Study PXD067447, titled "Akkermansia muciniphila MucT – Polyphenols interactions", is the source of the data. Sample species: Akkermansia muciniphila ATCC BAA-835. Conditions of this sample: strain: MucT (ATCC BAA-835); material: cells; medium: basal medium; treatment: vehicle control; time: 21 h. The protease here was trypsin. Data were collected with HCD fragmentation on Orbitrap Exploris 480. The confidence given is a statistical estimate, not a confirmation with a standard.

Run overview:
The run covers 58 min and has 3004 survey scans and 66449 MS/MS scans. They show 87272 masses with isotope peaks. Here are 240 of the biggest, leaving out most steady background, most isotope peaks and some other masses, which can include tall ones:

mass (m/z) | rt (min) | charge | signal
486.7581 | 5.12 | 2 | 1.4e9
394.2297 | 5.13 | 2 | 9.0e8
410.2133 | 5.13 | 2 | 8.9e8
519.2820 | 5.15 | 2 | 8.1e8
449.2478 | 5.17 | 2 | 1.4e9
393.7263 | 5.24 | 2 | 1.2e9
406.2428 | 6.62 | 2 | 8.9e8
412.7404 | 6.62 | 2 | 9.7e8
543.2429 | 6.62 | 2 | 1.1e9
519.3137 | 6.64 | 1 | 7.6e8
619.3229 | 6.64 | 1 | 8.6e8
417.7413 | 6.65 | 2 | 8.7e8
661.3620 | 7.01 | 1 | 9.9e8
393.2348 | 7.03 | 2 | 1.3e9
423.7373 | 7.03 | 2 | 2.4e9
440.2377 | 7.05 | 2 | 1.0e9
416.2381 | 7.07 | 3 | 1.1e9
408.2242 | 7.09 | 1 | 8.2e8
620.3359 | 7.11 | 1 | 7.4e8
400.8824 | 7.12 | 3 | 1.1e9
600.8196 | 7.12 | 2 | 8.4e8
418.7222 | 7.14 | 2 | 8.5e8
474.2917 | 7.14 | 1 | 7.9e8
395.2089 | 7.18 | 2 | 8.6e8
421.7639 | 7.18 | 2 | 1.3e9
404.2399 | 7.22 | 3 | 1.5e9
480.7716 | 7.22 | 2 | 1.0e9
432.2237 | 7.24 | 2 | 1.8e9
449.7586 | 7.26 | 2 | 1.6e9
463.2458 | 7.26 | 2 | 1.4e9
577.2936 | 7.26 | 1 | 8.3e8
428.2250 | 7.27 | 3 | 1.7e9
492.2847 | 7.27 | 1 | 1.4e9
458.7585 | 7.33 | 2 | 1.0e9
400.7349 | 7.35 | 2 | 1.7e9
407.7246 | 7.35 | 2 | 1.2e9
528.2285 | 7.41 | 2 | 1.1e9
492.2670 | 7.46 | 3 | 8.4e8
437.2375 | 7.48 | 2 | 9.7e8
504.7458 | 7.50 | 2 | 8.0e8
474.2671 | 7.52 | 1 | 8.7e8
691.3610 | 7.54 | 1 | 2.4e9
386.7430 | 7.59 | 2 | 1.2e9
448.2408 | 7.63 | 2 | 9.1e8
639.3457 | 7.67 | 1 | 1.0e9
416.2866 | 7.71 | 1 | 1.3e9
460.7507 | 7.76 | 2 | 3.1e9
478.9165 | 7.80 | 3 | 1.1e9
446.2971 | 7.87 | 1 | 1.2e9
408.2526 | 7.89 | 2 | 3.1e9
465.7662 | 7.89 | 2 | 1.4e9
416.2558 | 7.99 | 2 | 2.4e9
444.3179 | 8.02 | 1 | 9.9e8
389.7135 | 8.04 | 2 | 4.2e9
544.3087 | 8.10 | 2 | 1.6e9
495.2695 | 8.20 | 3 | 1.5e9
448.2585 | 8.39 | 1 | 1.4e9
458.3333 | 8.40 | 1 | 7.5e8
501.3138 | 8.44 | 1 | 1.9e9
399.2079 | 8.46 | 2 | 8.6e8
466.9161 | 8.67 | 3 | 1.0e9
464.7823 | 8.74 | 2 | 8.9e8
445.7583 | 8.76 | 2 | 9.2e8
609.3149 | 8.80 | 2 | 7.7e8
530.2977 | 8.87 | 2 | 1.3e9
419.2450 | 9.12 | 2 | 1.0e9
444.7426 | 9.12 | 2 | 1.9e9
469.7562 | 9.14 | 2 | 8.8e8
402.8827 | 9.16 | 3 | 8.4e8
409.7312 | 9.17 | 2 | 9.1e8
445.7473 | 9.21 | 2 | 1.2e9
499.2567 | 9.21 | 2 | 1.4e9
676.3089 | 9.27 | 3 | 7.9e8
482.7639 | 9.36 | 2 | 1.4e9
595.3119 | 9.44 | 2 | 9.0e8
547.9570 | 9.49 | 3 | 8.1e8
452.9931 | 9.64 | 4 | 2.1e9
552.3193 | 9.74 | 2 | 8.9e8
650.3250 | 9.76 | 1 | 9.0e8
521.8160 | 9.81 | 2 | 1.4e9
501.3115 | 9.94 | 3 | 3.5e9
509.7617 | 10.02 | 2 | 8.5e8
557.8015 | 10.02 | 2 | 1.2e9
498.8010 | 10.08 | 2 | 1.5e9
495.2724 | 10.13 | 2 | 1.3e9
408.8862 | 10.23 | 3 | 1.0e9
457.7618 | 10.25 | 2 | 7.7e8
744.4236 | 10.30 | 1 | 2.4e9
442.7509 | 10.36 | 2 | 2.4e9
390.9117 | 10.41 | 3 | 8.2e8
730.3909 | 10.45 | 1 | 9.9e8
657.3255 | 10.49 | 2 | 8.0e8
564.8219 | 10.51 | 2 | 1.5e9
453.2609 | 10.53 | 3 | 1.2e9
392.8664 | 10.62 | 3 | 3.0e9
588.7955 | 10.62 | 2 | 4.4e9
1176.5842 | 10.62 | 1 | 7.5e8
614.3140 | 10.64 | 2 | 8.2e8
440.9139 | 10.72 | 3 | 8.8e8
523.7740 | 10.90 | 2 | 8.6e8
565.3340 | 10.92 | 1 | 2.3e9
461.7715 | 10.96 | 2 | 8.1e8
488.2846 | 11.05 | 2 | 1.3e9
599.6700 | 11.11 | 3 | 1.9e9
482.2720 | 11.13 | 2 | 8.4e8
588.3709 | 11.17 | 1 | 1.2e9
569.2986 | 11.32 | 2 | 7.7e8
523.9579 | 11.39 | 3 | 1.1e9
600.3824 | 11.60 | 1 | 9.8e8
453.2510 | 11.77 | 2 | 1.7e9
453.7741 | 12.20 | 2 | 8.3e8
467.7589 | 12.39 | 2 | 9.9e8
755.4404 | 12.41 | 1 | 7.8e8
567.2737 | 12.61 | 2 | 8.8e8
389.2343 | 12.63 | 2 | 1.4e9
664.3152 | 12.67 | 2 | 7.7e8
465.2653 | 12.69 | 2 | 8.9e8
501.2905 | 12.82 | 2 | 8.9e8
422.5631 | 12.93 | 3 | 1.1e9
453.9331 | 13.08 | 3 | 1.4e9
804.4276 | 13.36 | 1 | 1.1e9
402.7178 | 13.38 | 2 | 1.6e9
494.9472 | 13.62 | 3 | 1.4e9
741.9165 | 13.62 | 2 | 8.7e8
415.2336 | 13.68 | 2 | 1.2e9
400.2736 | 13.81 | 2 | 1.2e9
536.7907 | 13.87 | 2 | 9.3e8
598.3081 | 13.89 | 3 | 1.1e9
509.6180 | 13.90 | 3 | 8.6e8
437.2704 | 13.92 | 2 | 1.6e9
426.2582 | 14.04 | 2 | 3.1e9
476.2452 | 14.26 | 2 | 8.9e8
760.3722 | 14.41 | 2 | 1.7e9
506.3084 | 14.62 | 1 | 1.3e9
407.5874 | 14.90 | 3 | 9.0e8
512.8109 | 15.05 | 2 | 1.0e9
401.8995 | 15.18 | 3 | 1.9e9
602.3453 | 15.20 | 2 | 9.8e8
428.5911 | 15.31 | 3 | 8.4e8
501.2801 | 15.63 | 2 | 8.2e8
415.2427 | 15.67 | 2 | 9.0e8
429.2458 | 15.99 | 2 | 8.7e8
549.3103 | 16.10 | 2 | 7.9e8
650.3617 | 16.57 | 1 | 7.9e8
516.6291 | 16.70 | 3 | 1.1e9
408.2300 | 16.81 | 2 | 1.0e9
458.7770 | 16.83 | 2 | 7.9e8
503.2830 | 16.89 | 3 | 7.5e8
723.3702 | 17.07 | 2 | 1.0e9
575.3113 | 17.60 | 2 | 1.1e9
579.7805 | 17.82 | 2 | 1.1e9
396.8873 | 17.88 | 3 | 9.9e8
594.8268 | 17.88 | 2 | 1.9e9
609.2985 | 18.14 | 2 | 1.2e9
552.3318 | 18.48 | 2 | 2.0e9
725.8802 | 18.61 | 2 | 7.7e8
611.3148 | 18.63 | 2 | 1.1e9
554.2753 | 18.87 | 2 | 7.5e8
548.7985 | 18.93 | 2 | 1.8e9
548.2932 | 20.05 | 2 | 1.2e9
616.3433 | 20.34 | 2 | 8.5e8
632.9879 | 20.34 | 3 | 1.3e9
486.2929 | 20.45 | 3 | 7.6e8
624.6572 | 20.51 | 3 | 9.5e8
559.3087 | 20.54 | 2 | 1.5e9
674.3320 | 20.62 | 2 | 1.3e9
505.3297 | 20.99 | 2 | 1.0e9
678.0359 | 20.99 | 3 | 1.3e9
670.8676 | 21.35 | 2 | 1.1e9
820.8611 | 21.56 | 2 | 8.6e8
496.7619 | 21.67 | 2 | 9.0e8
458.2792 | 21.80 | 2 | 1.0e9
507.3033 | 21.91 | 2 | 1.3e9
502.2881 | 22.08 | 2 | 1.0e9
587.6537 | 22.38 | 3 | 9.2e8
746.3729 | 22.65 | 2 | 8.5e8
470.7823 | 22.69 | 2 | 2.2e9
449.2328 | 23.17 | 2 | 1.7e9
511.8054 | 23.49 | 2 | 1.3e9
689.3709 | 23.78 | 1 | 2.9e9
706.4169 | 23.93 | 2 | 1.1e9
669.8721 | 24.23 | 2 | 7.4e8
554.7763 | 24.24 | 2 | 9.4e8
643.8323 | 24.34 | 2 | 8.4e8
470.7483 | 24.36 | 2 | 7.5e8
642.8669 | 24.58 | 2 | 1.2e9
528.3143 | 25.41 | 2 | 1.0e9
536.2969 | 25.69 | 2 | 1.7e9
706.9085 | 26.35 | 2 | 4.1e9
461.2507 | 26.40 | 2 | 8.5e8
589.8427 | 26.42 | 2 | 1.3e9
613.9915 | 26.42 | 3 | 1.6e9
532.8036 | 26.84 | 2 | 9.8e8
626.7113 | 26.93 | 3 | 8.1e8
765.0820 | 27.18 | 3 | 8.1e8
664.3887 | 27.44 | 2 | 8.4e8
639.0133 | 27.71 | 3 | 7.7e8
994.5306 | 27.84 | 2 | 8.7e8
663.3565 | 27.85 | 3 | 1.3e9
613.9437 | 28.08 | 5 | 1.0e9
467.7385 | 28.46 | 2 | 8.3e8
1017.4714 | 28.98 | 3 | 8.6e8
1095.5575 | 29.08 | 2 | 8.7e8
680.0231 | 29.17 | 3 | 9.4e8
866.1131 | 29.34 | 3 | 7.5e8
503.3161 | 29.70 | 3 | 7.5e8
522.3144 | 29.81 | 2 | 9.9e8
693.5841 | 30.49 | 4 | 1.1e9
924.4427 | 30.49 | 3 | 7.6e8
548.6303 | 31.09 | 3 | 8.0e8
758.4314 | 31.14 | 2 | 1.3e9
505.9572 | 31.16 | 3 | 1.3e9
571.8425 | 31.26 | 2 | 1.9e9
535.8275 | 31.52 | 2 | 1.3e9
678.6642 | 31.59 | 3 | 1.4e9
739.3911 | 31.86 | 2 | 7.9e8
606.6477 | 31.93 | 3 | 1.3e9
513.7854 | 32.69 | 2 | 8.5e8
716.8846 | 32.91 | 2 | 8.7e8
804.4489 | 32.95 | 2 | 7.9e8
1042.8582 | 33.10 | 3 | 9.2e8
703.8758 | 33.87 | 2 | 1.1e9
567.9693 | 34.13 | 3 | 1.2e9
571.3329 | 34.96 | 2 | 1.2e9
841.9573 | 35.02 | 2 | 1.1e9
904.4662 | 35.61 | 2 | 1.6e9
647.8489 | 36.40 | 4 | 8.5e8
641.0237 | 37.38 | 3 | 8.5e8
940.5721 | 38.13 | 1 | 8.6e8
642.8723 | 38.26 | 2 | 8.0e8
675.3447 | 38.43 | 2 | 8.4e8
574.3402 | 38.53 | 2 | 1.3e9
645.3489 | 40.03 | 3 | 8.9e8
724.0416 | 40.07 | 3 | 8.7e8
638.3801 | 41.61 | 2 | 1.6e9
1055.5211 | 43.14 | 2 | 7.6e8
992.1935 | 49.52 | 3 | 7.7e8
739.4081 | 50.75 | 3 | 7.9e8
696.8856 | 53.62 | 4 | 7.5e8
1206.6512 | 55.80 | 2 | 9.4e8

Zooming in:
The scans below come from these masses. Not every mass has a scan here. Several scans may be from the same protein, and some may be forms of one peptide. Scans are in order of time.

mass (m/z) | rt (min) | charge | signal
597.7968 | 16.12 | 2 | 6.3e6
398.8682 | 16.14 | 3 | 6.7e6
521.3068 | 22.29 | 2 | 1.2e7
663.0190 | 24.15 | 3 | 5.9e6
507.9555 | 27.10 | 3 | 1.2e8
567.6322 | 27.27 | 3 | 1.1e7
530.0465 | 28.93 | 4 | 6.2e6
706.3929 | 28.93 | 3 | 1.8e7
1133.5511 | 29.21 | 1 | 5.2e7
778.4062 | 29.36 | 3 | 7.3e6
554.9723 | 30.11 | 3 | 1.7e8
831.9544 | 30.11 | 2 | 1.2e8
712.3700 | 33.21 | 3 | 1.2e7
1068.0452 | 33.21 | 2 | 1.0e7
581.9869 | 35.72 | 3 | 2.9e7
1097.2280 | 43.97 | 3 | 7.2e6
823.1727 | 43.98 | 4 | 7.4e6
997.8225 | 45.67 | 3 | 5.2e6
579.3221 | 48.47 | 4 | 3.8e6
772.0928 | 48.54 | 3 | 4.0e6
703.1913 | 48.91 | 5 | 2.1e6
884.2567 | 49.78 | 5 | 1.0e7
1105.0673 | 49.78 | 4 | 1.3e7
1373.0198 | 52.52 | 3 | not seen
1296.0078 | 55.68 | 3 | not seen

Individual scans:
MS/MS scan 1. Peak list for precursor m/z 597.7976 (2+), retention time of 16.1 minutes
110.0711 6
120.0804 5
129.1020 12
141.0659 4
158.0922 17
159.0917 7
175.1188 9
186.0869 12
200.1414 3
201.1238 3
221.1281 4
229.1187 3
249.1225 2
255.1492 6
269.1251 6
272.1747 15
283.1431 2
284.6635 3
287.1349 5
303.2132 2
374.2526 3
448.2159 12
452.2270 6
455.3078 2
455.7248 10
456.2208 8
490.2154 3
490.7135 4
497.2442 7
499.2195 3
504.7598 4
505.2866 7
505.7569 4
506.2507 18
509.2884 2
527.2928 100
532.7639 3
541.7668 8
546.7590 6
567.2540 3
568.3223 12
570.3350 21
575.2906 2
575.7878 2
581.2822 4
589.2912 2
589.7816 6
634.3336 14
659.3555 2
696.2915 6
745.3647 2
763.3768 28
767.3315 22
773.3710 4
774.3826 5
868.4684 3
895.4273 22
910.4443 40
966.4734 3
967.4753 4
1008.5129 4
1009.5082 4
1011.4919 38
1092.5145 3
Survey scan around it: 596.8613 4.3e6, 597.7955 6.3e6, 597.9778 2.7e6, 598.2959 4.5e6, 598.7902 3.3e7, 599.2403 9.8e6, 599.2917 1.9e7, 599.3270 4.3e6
Annotated peaks: y1-NH3 (158.0922); W immonium (159.0917); y1 (175.1188); a2 (272.1747); y7^2 (448.2159); y3 (452.2270); y8^2 (504.7598); y4 (567.2540); p-NH3^2 (589.2912); y5 (696.2915); y6 (767.3315); y7 (895.4273); y8 (1008.5129); y8+i (1009.5082)
Proposed peptide: WLKAEDNYR - secure, 99%
Source protein: Transketolase central region (Amuc_0886, B2UQI4)
Likely also present: NATFEEMAKR (2+), giving b2 (186.0869); b3 (287.1349); y2 (303.2132); y3 (374.2526); y5 (634.3336); y6 (763.3768); y7 (910.4443); y8 (1011.4919)

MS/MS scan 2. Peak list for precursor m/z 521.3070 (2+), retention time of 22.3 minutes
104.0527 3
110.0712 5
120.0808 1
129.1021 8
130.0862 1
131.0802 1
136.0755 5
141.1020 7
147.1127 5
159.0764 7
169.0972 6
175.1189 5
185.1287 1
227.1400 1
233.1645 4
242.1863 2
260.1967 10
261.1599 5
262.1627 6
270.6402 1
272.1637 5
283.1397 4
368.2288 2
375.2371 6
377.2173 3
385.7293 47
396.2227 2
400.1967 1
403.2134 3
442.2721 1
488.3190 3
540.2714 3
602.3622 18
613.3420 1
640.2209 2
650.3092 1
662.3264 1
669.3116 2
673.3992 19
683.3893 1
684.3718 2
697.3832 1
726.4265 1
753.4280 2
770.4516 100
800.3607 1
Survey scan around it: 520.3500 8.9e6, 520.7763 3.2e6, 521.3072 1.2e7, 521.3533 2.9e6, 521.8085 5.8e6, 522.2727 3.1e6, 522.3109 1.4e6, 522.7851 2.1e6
Annotated peaks: a2 (131.0802); int(PA-CO) (141.1020); b2 (159.0764); int(PA) (169.0972); y1 (175.1189); b3 (272.1637); int(PAN) (283.1397); y3 (375.2371); y7-NH3^2 (377.2173); y7^2 (385.7293); int(IPAN) (396.2227); y8^2 (442.2721); y4 (488.3190); y5 (602.3622); y6 (673.3992); y7-NH3 (753.4280); y7 (770.4516)
Proposed peptide: TGIPANITVR - secure, 99%
Source protein: Transketolase central region (Amuc_0886, B2UQI4)

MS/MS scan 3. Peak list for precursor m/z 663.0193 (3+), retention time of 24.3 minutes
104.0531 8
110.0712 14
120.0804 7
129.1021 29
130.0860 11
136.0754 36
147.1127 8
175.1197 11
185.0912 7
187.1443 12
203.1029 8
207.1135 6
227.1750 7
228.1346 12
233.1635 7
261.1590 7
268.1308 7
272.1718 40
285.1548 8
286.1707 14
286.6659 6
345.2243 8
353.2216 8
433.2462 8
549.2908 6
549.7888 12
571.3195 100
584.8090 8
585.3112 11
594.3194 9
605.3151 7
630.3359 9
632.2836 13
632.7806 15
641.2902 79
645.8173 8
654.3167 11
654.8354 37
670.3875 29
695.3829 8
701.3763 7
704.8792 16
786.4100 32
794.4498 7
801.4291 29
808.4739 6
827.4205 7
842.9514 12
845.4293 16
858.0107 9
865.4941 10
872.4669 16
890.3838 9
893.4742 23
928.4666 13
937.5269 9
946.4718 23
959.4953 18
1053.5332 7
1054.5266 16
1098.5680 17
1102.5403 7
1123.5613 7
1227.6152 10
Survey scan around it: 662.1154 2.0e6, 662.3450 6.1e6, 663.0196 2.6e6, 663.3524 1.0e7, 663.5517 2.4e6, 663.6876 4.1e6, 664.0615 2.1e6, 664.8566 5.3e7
Annotated peaks: M immonium (104.0531); H immonium (110.0712); Y immonium (136.0754); y1 (175.1197); y3 (345.2243); b9^2 (433.2462); b11-H2O^2 (549.2908); b11-NH3^2 (549.7888); y5 (571.3195); b12-H2O^2 (584.8090); y6 (670.3875); b7 (695.3829); b8 (794.4498); y7 (801.4291); b9 (865.4941); y8 (872.4669); y9 (959.4953); b11-NH3 (1098.5680)
Proposed peptide: TGKHATVVAYSAMVPEAVR - secure, 99%
Source protein: Transketolase central region (Amuc_0886, B2UQI4)

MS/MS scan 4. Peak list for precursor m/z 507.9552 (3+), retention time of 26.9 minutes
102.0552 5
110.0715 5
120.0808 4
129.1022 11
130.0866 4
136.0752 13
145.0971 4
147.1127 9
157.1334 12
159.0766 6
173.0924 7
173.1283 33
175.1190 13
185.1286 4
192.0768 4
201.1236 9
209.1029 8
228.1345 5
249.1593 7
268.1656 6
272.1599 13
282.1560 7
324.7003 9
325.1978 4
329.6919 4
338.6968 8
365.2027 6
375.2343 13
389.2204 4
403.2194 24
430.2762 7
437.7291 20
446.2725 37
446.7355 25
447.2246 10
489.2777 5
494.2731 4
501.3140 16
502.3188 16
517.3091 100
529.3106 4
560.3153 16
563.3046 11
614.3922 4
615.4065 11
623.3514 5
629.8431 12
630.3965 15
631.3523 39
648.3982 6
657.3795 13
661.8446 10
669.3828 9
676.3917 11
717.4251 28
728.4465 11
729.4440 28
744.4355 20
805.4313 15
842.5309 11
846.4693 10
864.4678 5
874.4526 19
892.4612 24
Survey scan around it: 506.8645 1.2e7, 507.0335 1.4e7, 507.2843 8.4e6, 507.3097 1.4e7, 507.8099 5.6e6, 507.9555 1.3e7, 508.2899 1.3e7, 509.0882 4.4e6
Annotated peaks: E immonium (102.0552); H immonium (110.0715); int(IA-CO) (157.1334); int(AS) (159.0766); int(SI-CO) (173.1283); y1 (175.1190); int(IA) (185.1286); int(SI) (201.1236); b2 (209.1029); int(SIA) (272.1599); b5^2 (282.1560); b6-H2O^2 (329.6919); b6^2 (338.6968); b3 (365.2027); y3 (375.2343); b7^2 (403.2194); b8-H2O^2 (437.7291); y4 (446.2725); b8^2 (446.7355); b9-H2O^2 (494.2731); y5 (517.3091); b5 (563.3046); y6 (630.3965); a6 (648.3982); y12^2 (657.3795); b6 (676.3917); y7 (717.4251); b7 (805.4313); y8 (846.4693); a8 (864.4678); b8-H2O (874.4526); b8 (892.4612)
Proposed peptide: AHRPTLESIAASIR - secure, 99%
Source protein: Transketolase central region (Amuc_0886, B2UQI4)

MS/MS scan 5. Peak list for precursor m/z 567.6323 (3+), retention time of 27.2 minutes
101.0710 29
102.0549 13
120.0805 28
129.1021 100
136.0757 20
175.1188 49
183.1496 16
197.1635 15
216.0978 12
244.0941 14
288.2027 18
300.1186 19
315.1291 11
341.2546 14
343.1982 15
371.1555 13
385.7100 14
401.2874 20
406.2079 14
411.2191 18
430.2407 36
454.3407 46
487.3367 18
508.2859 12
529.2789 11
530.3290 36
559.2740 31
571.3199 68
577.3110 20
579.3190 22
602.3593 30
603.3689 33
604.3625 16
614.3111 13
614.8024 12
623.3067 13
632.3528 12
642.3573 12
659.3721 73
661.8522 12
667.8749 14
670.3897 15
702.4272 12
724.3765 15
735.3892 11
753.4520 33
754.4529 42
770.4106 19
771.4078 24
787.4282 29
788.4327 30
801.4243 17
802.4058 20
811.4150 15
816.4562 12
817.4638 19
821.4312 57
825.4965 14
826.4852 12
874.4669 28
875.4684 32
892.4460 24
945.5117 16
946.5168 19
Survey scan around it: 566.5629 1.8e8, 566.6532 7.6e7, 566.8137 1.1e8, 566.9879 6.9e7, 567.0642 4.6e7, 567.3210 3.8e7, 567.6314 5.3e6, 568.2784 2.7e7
Against scan 3, this peptide measures about 286.16 Da lighter. Recurring here: that scan's y1, y5, y6 and y7. Shifted by that mass: that scan's b8 to 508.2859 (b5 here), b9 to 579.3190 (b6 here).
Annotated peaks: E immonium (102.0549); Y immonium (136.0757); y1 (175.1188); b8-H2O^2 (406.2079); b5 (508.2859); y5 (571.3199); b6 (579.3190); b12^2 (614.3111); y6 (670.3897); b7-H2O (724.3765); y7 (801.4243); b8-H2O (811.4150)
Proposed peptide: HATVVAYSAMVPEAVR - probable, 90%
Source protein: Transketolase central region (Amuc_0886, B2UQI4)
Likely also present: KIVLPSDASQEELLR (3+), giving y2 (288.2027); b3 (341.2546); y3 (401.2874); b4 (454.3407); y4 (530.3290); y5 (659.3721); b7 (753.4520); y6 (787.4282)

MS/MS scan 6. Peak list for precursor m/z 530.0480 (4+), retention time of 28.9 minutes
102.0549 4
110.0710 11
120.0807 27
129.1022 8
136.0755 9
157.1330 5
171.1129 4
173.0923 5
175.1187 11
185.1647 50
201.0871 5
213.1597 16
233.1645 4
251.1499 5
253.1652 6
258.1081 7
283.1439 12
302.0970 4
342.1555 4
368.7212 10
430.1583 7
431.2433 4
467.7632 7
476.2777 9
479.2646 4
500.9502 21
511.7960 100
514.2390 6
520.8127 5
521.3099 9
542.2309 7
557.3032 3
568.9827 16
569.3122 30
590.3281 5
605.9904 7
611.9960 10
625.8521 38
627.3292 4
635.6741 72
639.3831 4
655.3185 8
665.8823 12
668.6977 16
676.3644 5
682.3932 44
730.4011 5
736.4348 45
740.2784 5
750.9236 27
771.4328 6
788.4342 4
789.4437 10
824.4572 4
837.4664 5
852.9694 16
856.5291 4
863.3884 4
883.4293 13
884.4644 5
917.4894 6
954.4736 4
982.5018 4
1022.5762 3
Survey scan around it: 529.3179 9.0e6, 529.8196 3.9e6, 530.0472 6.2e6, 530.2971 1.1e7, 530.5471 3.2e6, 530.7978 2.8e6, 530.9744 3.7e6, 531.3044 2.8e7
Annotated peaks: E immonium (102.0549); H immonium (110.0710); F immonium (120.0807); int(VA) (171.1129); int(AE-CO) (173.0923); y1 (175.1187); a2 (185.1647); int(AE) (201.0871); b2 (213.1597); int(HL) (251.1499); int(AEG) (258.1081); int(GFH) (342.1555); y8-NH3^2 (467.7632); y8^2 (476.2777); int(HLLD) (479.2646); y13^3 (500.9502); y9^2 (511.7960); y15^3 (568.9827); y10^2 (569.3122); y16^3 (611.9960); y11^2 (625.8521); y17^3 (635.6741); y18^3 (668.6977); y12^2 (682.3932); y13^2 (750.9236); y14^2 (824.4572); y7-NH3 (837.4664); y15^2 (852.9694); y16^2 (917.4894); y9 (1022.5762)
Proposed peptide: IVAEGFHLLDAPPQRLNAR - secure, 99%
Source protein: Transketolase central region (Amuc_0886, B2UQI4)

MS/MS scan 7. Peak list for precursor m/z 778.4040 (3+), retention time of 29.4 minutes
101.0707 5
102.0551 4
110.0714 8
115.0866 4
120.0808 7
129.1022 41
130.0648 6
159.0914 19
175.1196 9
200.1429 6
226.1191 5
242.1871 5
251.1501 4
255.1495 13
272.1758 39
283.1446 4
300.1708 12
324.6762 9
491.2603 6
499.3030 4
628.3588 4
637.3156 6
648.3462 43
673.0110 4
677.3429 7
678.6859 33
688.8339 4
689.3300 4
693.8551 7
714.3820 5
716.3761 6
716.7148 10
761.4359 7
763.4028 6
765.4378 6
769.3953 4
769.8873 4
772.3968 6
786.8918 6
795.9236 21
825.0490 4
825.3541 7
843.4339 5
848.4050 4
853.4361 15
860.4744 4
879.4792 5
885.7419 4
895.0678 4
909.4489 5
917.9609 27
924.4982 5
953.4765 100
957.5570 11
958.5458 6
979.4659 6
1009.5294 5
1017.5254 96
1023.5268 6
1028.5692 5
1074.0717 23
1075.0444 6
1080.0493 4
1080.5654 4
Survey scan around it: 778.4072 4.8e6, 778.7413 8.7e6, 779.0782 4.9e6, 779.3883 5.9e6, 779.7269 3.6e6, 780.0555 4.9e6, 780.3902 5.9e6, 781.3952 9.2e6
Relative to scan 1, this peptide measures about 1138.61 Da heavier. Recurring here: that scan's y1. Moved by the same mass, divided by the ion's charge: that scan's y7^2 to 1017.5254 (y18^2 here), y8^2 to 1074.0717 (y19^2 here).
Annotated peaks: E immonium (102.0551); F immonium (120.0808); W immonium (159.0914); y1 (175.1196); int(LK) (242.1871); a2 (272.1758); b2 (300.1708); y6^2 (324.6762); b4 (499.3030); y6 (648.3462); y18^3 (678.6859); b11^2 (688.8339); b11^2+i (689.3300); y19^3 (716.3761); y19^3+i (716.7148); y7 (761.4359); p-H2O^3 (772.3968); b13^2 (786.8918); y14^2 (795.9236); b14^2 (843.4339); y15^2 (853.4361); y16-NH3^2 (909.4489); y16^2 (917.9609); y17^2 (953.4765); y9 (957.5570); y18^2 (1017.5254); y19^2 (1074.0717); b19^2 (1080.0493)
Proposed peptide: WLKAEDNYREAPVIPFGTAR - secure, 99%
Source protein: Transketolase central region (Amuc_0886, B2UQI4)

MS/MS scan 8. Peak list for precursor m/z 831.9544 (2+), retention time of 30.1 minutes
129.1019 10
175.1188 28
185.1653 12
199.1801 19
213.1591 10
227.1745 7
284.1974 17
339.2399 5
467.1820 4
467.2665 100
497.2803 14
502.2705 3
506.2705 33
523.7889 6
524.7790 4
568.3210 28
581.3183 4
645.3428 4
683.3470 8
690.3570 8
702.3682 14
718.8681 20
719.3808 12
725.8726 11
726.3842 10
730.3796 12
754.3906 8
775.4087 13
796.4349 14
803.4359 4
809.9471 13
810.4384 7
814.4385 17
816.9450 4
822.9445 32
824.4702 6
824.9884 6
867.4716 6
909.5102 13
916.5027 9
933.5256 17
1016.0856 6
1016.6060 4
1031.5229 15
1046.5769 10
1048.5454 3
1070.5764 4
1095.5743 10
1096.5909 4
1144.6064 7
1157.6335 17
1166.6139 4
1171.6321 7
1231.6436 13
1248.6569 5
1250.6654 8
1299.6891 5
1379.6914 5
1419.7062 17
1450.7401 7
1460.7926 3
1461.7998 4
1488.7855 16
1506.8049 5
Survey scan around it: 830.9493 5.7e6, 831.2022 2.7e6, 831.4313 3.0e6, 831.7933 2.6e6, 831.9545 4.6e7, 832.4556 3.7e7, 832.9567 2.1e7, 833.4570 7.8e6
Against scan 6, this peptide measures about 454.27 Da lighter. Shared peaks include that scan's b2 and y1. Moved by the same mass, divided by the ion's charge: scan 6's y9 to 568.3210 (y5 here), y13^2 to 523.7889 (y9^2 here), y16^2 to 690.3570 (y12^2 here).
Annotated peaks: y1 (175.1188); a2 (185.1653); b2 (213.1591); b3 (284.1974); y4 (497.2803); y9^2 (523.7889); y5 (568.3210); y6 (683.3470); y12^2 (690.3570); y13^2 (725.8726); b7 (754.3906); y14^2 (775.4087); y7 (796.4349); p-H2O^2 (822.9445); b8 (867.4716); y8 (909.5102); y9 (1046.5769); b10 (1095.5743); b11 (1166.6139); y11 (1250.6654); y12 (1379.6914); y13 (1450.7401); a14 (1460.7926); a14+i (1461.7998); b14 (1488.7855)
Proposed peptide: IVAEGFHLLDAPPQR - secure, 99%
Source protein: Transketolase central region (Amuc_0886, B2UQI4)
Likely also present: LIGMSIDTLGRPAYR (2+), giving b2 (227.1745); b5 (502.2705); y4 (506.2705); b7 (730.3796); y8 (933.5256); y9 (1048.5454); b11 (1157.6335)

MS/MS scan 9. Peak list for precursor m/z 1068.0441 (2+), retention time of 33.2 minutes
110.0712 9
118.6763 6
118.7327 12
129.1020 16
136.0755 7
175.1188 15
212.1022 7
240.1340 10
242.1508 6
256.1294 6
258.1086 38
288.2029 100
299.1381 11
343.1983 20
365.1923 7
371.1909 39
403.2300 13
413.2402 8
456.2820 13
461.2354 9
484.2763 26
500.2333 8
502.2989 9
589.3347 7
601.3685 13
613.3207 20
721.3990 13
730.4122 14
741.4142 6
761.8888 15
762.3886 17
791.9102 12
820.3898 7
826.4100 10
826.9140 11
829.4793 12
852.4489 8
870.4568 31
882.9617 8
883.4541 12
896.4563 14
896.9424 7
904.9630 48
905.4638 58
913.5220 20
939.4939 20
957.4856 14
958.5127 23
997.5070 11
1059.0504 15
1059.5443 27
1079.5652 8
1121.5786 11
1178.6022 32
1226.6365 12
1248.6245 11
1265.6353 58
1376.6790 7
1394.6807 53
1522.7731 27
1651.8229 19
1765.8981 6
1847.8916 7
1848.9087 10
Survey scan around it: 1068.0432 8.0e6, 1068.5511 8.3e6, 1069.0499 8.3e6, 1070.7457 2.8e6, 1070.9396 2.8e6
Annotated peaks: Y immonium (136.0755); y1 (175.1188); b3 (258.1086); y2 (288.2029); a4 (343.1983); b4 (371.1909); y3 (403.2300); int(ADLL) (413.2402); a5 (456.2820); b5 (484.2763); y4 (502.2989); y5 (601.3685); b6 (613.3207); y6 (730.4122); b7 (741.4142); y13^2 (761.8888); y13^2+i (762.3886); y14^2 (826.4100); y14^2+i (826.9140); y7 (829.4793); b8-H2O (852.4489); b8 (870.4568); y15^2 (882.9617); y16^2 (939.4939); b9 (957.4856); y8 (958.5127); p-H2O^2 (1059.0504); p-NH3^2 (1059.5443); y9 (1121.5786); y10 (1178.6022); y11-NH3 (1248.6245); y11 (1265.6353); y12-H2O (1376.6790); y12 (1394.6807); y13 (1522.7731); y14 (1651.8229); b17 (1847.8916); b17+i (1848.9087)
Proposed peptide: AADLLEKESGYEVEVVDLR - secure, 99%
Source protein: Transketolase central region (Amuc_0886, B2UQI4)

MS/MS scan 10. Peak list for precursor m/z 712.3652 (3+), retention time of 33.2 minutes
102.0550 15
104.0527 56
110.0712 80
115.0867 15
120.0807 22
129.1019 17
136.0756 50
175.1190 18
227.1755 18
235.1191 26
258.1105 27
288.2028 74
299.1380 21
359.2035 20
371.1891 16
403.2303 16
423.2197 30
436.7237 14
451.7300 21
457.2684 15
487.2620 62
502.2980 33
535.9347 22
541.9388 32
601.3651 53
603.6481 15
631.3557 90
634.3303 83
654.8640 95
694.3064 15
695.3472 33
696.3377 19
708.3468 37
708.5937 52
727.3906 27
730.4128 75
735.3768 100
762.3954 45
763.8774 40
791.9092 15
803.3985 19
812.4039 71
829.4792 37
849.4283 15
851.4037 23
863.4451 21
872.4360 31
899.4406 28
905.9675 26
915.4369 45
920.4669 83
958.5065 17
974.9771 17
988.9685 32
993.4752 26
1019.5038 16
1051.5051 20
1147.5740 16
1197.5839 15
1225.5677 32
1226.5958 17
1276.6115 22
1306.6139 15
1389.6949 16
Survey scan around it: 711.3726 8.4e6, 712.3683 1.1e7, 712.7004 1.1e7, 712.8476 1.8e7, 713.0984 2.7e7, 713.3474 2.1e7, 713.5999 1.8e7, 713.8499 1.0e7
The same neutral mass as scan 9, at another charge and at about the same time. Recurring here: that scan's b4, y1, y2, y3, y4, y5, y6 and y7.
Annotated peaks: E immonium (102.0550); a2 (115.0867); Y immonium (136.0756); y1 (175.1190); b3 (258.1105); y2 (288.2028); b4 (371.1891); y3 (403.2303); y4 (502.2980); y5 (601.3651); y6 (730.4128); y7 (829.4792); b17-H2O^2 (915.4369); b12 (1306.6139)
Proposed peptide: AADLLEKESGYEVEVVDLR - secure, 99%
Source protein: Transketolase central region (Amuc_0886, B2UQI4)
Likely also present: RVLFDMTGMSSPHLEQFHTFGAPSR (4+), giving y3 (359.2035); y5 (487.2620); b5 (631.3557); y6 (634.3303); y7 (735.3768); b6 (762.3954); b7 (863.4451); y8 (872.4360); b8 (920.4669); y9 (1019.5038); b9 (1051.5051); b11 (1225.5677); y11 (1276.6115); y12 (1389.6949)

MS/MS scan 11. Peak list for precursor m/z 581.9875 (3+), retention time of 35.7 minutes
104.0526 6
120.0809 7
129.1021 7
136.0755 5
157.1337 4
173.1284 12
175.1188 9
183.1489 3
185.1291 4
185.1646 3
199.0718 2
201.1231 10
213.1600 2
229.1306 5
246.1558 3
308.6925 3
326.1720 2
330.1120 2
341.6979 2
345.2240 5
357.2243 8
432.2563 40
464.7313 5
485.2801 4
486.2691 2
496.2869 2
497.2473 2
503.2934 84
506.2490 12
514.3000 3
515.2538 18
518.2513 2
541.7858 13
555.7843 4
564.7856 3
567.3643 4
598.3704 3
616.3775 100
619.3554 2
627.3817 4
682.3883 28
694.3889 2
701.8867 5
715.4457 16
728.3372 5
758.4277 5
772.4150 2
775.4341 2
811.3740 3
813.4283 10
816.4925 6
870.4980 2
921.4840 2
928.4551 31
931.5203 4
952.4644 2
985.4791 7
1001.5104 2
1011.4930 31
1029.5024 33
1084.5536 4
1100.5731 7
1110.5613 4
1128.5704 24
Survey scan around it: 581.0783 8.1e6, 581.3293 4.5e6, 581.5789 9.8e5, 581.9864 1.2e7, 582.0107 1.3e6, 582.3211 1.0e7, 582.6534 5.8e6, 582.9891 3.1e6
Annotated peaks: M immonium (104.0526); int(IA-CO) (157.1337); a2 (173.1284); y1 (175.1188); int(IA) (185.1291); int(VI-CO) (185.1646); b2 (201.1231); int(VI) (213.1600); y2-NH3 (229.1306); y2 (246.1558); y6^2 (308.6925); int(PLD) (326.1720); b6^2 (341.6979); y3 (345.2240); b3 (357.2243); y4 (432.2563); b8^2 (464.7313); y5-H2O (485.2801); y5-NH3 (486.2691); y5 (503.2934); b9-H2O^2 (506.2490); b9^2 (515.2538); b10-H2O^2 (555.7843); b10^2 (564.7856); b5 (567.3643); y6-H2O (598.3704); y6 (616.3775); b6 (682.3883); y7 (715.4457); y14^2 (772.4150); b7 (813.4283); y8 (816.4925); b8 (928.4551); y9 (931.5203); a9 (1001.5104); b9-H2O (1011.4930); b9 (1029.5024); a10 (1100.5731); b10-H2O (1110.5613); b10 (1128.5704)
Proposed peptide: TVRPLDMDTVIASVAR - secure, 99%
Source protein: Transketolase central region (Amuc_0886, B2UQI4)

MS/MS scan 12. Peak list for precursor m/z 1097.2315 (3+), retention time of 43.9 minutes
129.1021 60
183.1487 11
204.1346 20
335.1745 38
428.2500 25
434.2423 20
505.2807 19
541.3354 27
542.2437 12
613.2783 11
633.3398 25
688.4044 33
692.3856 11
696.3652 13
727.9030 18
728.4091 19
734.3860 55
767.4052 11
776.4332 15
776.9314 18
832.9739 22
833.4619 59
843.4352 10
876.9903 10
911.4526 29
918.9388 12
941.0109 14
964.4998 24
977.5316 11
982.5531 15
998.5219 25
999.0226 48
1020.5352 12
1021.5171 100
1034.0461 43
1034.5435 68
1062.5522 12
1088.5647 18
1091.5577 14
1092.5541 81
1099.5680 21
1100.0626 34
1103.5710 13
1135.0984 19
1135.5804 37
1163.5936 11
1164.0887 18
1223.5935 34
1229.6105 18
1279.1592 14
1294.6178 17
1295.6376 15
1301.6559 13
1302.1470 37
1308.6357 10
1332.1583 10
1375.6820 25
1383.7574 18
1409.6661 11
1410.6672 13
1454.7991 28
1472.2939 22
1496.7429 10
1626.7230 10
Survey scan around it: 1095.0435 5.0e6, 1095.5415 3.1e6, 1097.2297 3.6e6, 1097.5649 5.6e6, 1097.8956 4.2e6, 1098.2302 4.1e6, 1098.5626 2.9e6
Annotated peaks: y1-H2O (129.1021); y2 (204.1346); y3 (335.1745); b4 (428.2500); y4 (434.2423); y5 (505.2807); b5 (541.3354); int(PISED) (542.2437); y7 (633.3398); b6 (688.4044); b12^2 (692.3856); int(PDRVID) (696.3652); b13^2 (727.9030); b13^2+i (728.4091); y8 (734.3860); b14^2 (776.4332); b14^2+i (776.9314); b15^2 (832.9739); y9 (833.4619); b17^2 (941.0109); y10 (964.4998); b18^2 (998.5219); b18^2+i (999.0226); y11 (1021.5171); b19^2 (1034.0461); b19^2+i (1034.5435); p-NH3^3 (1091.5577); y12 (1092.5541); b20^2 (1099.5680); b20^2+i (1100.0626); b21^2 (1135.0984); b22^2 (1163.5936); b22^2+i (1164.0887); y13 (1223.5935); y14 (1294.6178); y26^2 (1301.6559); y26^2+i (1302.1470); b12 (1383.7574); y15 (1409.6661); y15+i (1410.6672); b13 (1454.7991)
Proposed peptide: GLKELFPDRVIDAPISEDAMAGMVTGAAVMGK - secure, 99%
Source protein: Transketolase central region (Amuc_0886, B2UQI4)

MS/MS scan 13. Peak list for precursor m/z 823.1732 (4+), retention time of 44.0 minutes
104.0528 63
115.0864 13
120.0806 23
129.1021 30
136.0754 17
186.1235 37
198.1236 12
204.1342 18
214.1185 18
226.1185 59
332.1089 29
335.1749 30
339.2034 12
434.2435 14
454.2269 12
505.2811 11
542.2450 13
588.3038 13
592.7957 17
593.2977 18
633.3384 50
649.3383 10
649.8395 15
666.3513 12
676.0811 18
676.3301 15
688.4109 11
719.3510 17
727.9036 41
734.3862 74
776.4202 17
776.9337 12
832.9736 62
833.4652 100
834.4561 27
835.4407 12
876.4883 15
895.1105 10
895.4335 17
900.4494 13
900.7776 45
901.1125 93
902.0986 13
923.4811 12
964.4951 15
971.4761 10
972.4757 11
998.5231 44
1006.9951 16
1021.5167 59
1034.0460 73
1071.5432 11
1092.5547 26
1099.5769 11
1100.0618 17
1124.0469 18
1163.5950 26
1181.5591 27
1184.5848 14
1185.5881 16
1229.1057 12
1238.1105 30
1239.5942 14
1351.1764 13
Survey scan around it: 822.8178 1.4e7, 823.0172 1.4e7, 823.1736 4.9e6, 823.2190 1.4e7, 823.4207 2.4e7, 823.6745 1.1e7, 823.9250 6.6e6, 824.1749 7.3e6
The same neutral mass as scan 12, in a different charge state and at about the same time. Shared peaks include scan 12's y3, y4, y5, y7, y8, y10, y11 and y12.
Annotated peaks: M immonium (104.0528); F immonium (120.0806); y1-H2O (129.1021); y2-H2O (186.1235); y2 (204.1342); int(SED) (332.1089); y3 (335.1749); y4 (434.2435); y5 (505.2811); int(PISED) (542.2450); y7 (633.3384); b13^2 (727.9036); y8 (734.3862); b15^2 (832.9736); b16^2 (876.4883); y10 (964.4951); b18^2 (998.5231); y11 (1021.5167); b19^2 (1034.0460); y12 (1092.5547); b22^2 (1163.5950); b23^2 (1229.1057)
Proposed peptide: GLKELFPDRVIDAPISEDAMAGMVTGAAVMGK - secure, 99%
Source protein: Transketolase central region (Amuc_0886, B2UQI4)

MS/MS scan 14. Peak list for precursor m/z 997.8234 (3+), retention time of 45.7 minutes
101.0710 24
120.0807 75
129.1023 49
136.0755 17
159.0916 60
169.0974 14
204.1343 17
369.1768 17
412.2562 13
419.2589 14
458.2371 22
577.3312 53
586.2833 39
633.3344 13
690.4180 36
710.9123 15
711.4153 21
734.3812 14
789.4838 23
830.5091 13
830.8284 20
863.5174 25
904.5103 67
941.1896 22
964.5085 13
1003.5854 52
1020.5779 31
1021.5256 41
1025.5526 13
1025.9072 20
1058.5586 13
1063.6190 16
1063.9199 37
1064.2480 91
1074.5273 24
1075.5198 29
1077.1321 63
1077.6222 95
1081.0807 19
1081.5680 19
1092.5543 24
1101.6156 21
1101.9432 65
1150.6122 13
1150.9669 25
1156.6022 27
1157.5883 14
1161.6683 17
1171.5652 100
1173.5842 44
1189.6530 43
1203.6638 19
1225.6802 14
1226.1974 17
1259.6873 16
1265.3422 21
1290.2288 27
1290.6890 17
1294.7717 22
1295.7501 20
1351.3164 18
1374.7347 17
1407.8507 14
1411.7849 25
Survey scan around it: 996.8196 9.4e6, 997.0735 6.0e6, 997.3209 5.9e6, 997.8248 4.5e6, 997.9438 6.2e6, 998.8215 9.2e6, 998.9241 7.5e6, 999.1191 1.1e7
Compared with scan 13, the neutral mass is about 298.22 Da lighter. Recurring here: scan 13's y2, y7, y8, y10, y11 and y12.
Annotated peaks: F immonium (120.0807); y1-H2O (129.1023); y2 (204.1343); y7 (633.3344); y8 (734.3812); y10 (964.5085); y11 (1021.5256); y12-H2O (1074.5273); y12-NH3 (1075.5198); y12 (1092.5543); b10 (1156.6022); b22-NH3^2 (1171.5652)
Proposed peptide: ELFPDRVIDAPISEDAMAGMVTGAAVMGK - probable, 90%
Source protein: Transketolase central region (Amuc_0886, B2UQI4)

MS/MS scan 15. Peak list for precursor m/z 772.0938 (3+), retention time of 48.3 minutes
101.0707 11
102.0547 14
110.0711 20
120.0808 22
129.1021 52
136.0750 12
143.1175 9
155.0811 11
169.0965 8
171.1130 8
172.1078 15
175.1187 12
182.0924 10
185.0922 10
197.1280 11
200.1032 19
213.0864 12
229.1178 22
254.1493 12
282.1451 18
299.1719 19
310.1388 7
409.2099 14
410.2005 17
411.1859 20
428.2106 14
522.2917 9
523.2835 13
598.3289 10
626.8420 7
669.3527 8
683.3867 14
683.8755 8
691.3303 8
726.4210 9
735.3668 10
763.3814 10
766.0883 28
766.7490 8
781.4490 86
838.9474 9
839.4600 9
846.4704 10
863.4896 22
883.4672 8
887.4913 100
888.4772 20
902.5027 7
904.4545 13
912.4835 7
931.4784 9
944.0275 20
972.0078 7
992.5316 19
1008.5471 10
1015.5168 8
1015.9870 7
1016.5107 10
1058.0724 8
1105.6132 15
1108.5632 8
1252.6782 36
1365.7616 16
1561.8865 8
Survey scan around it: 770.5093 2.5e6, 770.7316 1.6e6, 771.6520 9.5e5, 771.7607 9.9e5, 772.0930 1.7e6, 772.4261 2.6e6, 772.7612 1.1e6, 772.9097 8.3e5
Annotated peaks: a1 (101.0707); E immonium (102.0547); H immonium (110.0711); F immonium (120.0808); Y immonium (136.0750); int(AV-CO) (143.1175); int(AV) (171.1130); a2 (172.1078); y1 (175.1187); b2-H2O (182.0924); int(PD-CO) (185.0922); int(PV) (197.1280); b2 (200.1032); int(PD) (213.0864); int(VE) (229.1178); b3-NH3 (282.1451); b3 (299.1719); int(PDP) (310.1388); int(PDPV) (409.2099); b4-H2O (410.2005); b4-NH3 (411.1859); b4 (428.2106); int(PDPVI) (522.2917); b5-H2O (523.2835); y4 (598.3289); y9^2 (626.8420); y10^2 (683.3867); y5 (726.4210); b7-H2O (735.3668); p-H2O^3 (766.0883); y12^2 (781.4490); y13^2 (838.9474); y6-NH3 (846.4704); y6 (863.4896); y14^2 (887.4913); b9-H2O (931.4784); y15^2 (944.0275); y7 (992.5316); y16^2 (1008.5471); y17^2 (1058.0724); y8 (1105.6132); y9 (1252.6782); y10 (1365.7616); y12 (1561.8865)
Proposed peptide: QAVEIPDPVIFLEHKFLYR - secure, 99%
Source protein: Transketolase central region (Amuc_0886, B2UQI4)

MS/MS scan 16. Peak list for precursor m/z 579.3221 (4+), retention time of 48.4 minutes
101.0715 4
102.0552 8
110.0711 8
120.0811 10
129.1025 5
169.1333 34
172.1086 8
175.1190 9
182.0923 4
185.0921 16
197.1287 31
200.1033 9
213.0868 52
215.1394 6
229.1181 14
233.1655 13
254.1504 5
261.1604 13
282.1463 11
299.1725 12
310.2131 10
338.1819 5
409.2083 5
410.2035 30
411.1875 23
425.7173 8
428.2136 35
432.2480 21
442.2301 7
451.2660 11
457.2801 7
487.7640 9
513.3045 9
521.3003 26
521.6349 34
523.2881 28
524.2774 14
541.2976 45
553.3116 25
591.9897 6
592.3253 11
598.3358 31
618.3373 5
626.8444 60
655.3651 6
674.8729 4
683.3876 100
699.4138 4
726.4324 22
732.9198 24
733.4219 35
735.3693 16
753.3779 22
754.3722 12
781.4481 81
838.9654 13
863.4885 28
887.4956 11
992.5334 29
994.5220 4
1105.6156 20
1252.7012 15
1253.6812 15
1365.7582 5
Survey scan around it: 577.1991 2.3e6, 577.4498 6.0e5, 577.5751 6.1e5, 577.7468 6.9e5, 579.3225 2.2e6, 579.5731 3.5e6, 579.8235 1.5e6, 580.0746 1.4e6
Same neutral mass as scan 15, in a different charge state and at about the same time. Shared peaks include scan 15's y7, y8, y9^2, y10, y10^2, y12^2, y13^2 and y14^2.
Annotated peaks: a1 (101.0715); E immonium (102.0552); H immonium (110.0711); F immonium (120.0811); int(PV-CO) (169.1333); a2 (172.1086); y1 (175.1190); b2-H2O (182.0923); int(PD-CO) (185.0921); int(PV) (197.1287); b2 (200.1033); int(PD) (213.0868); int(VE) (229.1181); int(IF-CO) (233.1655); int(IF) (261.1604); b3-NH3 (282.1463); b3 (299.1725); int(PVI) (310.2131); y2 (338.1819); int(PDPV) (409.2083); b4-H2O (410.2035); b4-NH3 (411.1875); b4 (428.2136); y6^2 (432.2480); y3 (451.2660); int(PVIF) (457.2801); y7-H2O^2 (487.7640); a5 (513.3045); y12^3 (521.3003); y12^3+i (521.6349); b5-H2O (523.2881); b5-NH3 (524.2774); b5 (541.2976); y8^2 (553.3116); y14^3 (591.9897); y14^3+i (592.3253); y4 (598.3358); y9-NH3^2 (618.3373); y9^2 (626.8444); y10-NH3^2 (674.8729); y10^2 (683.3876); y5 (726.4324); y11^2 (732.9198); y11^2+i (733.4219); b7-H2O (735.3693); b7 (753.3779); y12^2 (781.4481); y13^2 (838.9654); y6 (863.4885); y14^2 (887.4956); y7 (992.5334); y8 (1105.6156); y10 (1365.7582)
Proposed peptide: QAVEIPDPVIFLEHKFLYR - secure, 99%
Source protein: Transketolase central region (Amuc_0886, B2UQI4)

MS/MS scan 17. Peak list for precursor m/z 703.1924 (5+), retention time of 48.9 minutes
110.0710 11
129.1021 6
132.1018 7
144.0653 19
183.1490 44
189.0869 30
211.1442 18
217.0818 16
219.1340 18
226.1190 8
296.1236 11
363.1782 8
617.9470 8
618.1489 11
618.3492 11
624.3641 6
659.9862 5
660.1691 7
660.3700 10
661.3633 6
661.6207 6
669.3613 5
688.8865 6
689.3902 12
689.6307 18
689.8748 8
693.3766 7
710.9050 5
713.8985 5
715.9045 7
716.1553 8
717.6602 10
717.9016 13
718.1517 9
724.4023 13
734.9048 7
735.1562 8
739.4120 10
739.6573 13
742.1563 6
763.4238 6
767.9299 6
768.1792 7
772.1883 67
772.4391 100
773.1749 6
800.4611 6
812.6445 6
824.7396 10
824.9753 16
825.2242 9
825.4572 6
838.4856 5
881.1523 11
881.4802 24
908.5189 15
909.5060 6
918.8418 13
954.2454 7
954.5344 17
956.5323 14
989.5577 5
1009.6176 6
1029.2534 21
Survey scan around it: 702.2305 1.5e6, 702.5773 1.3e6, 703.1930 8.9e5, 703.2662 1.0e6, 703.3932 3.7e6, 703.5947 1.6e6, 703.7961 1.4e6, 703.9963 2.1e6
Annotated peaks: H immonium (110.0710); y1 (132.1018); a2 (189.0869); b2 (217.0818); y2 (219.1340); b3-H2O (296.1236); y21^3 (800.4611); y24^3 (908.5189); y9 (1009.6176); y27^3 (1029.2534)
Proposed peptide: DTPIPQHPNLWKAHRPTLESIAASIRHLLSI - uncertain, 60%
Source protein: Transketolase central region (Amuc_0886, B2UQI4), if the peptide is right

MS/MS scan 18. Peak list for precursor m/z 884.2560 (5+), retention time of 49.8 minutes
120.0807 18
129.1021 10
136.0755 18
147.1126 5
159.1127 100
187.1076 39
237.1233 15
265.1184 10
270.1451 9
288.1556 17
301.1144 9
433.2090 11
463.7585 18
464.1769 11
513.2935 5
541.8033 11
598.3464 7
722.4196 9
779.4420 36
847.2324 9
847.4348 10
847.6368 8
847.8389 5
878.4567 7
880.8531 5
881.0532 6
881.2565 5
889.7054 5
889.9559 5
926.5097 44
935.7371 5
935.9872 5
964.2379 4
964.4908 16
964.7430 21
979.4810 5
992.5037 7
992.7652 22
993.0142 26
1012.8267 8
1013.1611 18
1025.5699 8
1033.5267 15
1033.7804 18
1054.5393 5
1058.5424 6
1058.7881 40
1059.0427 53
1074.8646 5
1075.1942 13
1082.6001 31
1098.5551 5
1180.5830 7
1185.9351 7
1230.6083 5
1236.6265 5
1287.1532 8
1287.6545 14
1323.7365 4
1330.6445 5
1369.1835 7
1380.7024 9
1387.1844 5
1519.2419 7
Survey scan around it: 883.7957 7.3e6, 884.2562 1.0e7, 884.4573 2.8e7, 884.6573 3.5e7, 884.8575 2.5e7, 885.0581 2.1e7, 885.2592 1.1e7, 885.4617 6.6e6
Annotated peaks: F immonium (120.0807); y1-H2O (129.1021); Y immonium (136.0755); y1 (147.1126); a2 (159.1127); b2 (187.1076); int(TY-CO) (237.1233); int(TY) (265.1184); b3-H2O (270.1451); b3 (288.1556); int(GQD) (301.1144); b4-H2O (433.2090); y9^2 (463.7585); int(YGQD) (464.1769); y10^2 (513.2935); y11^2 (541.8033); y12^2 (598.3464); y7 (722.4196); y8 (779.4420); p-NH3^5 (880.8531); p-NH3^5+i (881.0532); p-NH3^5+2i (881.2565); y9 (926.5097); y27^3 (992.5037); y10 (1025.5699); y20-NH3^2 (1058.5424); b28^3 (1074.8646); b28^3+i (1075.1942); y11 (1082.6001)
Proposed peptide: SVTYIDAIHDAQKDLLTEDRDVFLYGQDIGVFGGAFKATK - probable, 90%
Source protein: Transketolase central region (Amuc_0886, B2UQI4)

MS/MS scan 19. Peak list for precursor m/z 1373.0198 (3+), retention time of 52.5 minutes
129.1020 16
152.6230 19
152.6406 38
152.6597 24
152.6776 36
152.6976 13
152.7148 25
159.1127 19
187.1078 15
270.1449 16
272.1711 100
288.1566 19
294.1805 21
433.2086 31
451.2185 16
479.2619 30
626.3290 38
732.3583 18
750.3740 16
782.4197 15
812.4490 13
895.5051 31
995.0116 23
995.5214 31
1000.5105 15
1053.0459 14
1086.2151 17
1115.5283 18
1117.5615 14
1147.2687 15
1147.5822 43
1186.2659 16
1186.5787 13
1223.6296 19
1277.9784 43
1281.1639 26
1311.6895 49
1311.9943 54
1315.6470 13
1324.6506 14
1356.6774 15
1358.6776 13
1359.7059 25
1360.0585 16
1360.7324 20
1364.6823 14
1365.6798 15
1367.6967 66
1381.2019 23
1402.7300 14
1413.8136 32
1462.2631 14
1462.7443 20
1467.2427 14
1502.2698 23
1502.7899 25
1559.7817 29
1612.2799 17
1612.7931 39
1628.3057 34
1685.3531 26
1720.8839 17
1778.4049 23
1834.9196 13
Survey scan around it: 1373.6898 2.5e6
Annotated peaks: y1-H2O (129.1020); a2 (159.1127); b2 (187.1078); b3-H2O (270.1449); b3 (288.1566); y2 (294.1805); b4-H2O (433.2086); b4 (451.2185); y5 (479.2619); y6 (626.3290); b7-H2O (732.3583); b7 (750.3740); y8 (782.4197); y9 (895.5051); y18^2 (995.0116); y18^2+i (995.5214); b9 (1000.5105); b10 (1115.5283); b11 (1186.5787); y13 (1358.6776)
Proposed peptide: SVTYIDAIHDAQKDLLTEDRDVFLYGQDIGVFGGAFK - probable, 90%
Source protein: Transketolase central region (Amuc_0886, B2UQI4)

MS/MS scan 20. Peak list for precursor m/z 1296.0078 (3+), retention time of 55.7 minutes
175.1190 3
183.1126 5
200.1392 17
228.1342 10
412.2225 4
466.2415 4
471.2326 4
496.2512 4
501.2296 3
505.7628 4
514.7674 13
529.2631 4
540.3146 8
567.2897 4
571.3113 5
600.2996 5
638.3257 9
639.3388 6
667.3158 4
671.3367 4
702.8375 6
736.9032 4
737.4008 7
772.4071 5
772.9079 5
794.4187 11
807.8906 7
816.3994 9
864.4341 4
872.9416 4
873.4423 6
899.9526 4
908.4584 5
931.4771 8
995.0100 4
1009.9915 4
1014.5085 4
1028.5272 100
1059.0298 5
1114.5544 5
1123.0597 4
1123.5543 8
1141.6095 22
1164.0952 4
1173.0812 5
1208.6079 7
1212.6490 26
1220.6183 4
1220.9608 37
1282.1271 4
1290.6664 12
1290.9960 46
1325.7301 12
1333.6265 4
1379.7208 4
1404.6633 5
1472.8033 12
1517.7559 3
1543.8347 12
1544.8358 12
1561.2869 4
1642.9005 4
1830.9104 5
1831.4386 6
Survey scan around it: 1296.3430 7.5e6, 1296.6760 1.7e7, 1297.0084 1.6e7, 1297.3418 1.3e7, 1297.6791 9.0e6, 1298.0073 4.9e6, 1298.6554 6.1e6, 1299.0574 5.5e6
Annotated peaks: y1 (175.1190); b6 (639.3388); y14^2 (772.4071); y14^2+i (772.9079); y12 (1290.6664); y14 (1543.8347); y14+i (1544.8358); y15 (1642.9005)
Proposed peptide: [+26.0157]-AADLLEKESGYEVEVVDLRTVRPLDMDTVIASVAR - outside chance, 25% or TVRENASSLGIDPLRIGVMGFSAGGHLAAMTSTLWNR - outside chance, 15%
Source protein: Transketolase central region (Amuc_0886, B2UQI4), if the peptide is right

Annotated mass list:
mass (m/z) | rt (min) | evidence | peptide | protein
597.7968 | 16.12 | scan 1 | WLKAEDNYR | Transketolase central region (B2UQI4)
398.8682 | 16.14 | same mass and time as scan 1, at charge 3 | WLKAEDNYR | Transketolase central region (B2UQI4)
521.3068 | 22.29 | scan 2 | TGIPANITVR | Transketolase central region (B2UQI4)
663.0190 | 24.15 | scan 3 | TGKHATVVAYSAMVPEAVR | Transketolase central region (B2UQI4)
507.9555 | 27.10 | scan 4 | AHRPTLESIAASIR | Transketolase central region (B2UQI4)
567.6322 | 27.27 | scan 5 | HATVVAYSAMVPEAVR | Transketolase central region (B2UQI4)
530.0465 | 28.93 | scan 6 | IVAEGFHLLDAPPQRLNAR | Transketolase central region (B2UQI4)
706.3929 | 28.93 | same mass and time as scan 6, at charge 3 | IVAEGFHLLDAPPQRLNAR | Transketolase central region (B2UQI4)
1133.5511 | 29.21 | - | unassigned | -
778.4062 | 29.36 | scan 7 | WLKAEDNYREAPVIPFGTAR | Transketolase central region (B2UQI4)
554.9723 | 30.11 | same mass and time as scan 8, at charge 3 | IVAEGFHLLDAPPQR | Transketolase central region (B2UQI4)
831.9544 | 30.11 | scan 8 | IVAEGFHLLDAPPQR | Transketolase central region (B2UQI4)
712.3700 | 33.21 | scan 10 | AADLLEKESGYEVEVVDLR | Transketolase central region (B2UQI4)
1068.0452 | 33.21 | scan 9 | AADLLEKESGYEVEVVDLR | Transketolase central region (B2UQI4)
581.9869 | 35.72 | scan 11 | TVRPLDMDTVIASVAR | Transketolase central region (B2UQI4)
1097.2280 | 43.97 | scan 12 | GLKELFPDRVIDAPISEDAMAGMVTGAAVMGK | Transketolase central region (B2UQI4)
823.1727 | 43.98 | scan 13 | GLKELFPDRVIDAPISEDAMAGMVTGAAVMGK | Transketolase central region (B2UQI4)
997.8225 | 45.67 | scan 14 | ELFPDRVIDAPISEDAMAGMVTGAAVMGK | Transketolase central region (B2UQI4)
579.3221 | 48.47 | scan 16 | QAVEIPDPVIFLEHKFLYR | Transketolase central region (B2UQI4)
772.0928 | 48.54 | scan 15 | QAVEIPDPVIFLEHKFLYR | Transketolase central region (B2UQI4)
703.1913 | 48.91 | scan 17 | DTPIPQHPNLWKAHRPTLESIAASIRHLLSI (uncertain) | Transketolase central region (B2UQI4), if the peptide is right
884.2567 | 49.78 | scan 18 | SVTYIDAIHDAQKDLLTEDRDVFLYGQDIGVFGGAFKATK | Transketolase central region (B2UQI4)
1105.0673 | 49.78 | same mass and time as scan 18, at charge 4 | SVTYIDAIHDAQKDLLTEDRDVFLYGQDIGVFGGAFKATK | Transketolase central region (B2UQI4)
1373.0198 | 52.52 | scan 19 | SVTYIDAIHDAQKDLLTEDRDVFLYGQDIGVFGGAFK | Transketolase central region (B2UQI4)
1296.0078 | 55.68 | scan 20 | [+26.0157]-AADLLEKESGYEVEVVDLRTVRPLDMDTVIASVAR (only a guess) | Transketolase central region (B2UQI4), if the peptide is right

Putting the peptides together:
- Scans 1, 2, 3, 4, 5, 6, 7, 8, 9, 10, 11, 12, 13, 14, 15, 16, 18 and 19: 15 peptides of Transketolase central region (Amuc_0886, B2UQI4). These scans cover residues 2-73, 103-112, 156-194, 198-251, 275-293 and 306-319 of its 324 residues. Scans 17 and 20 may belong here too.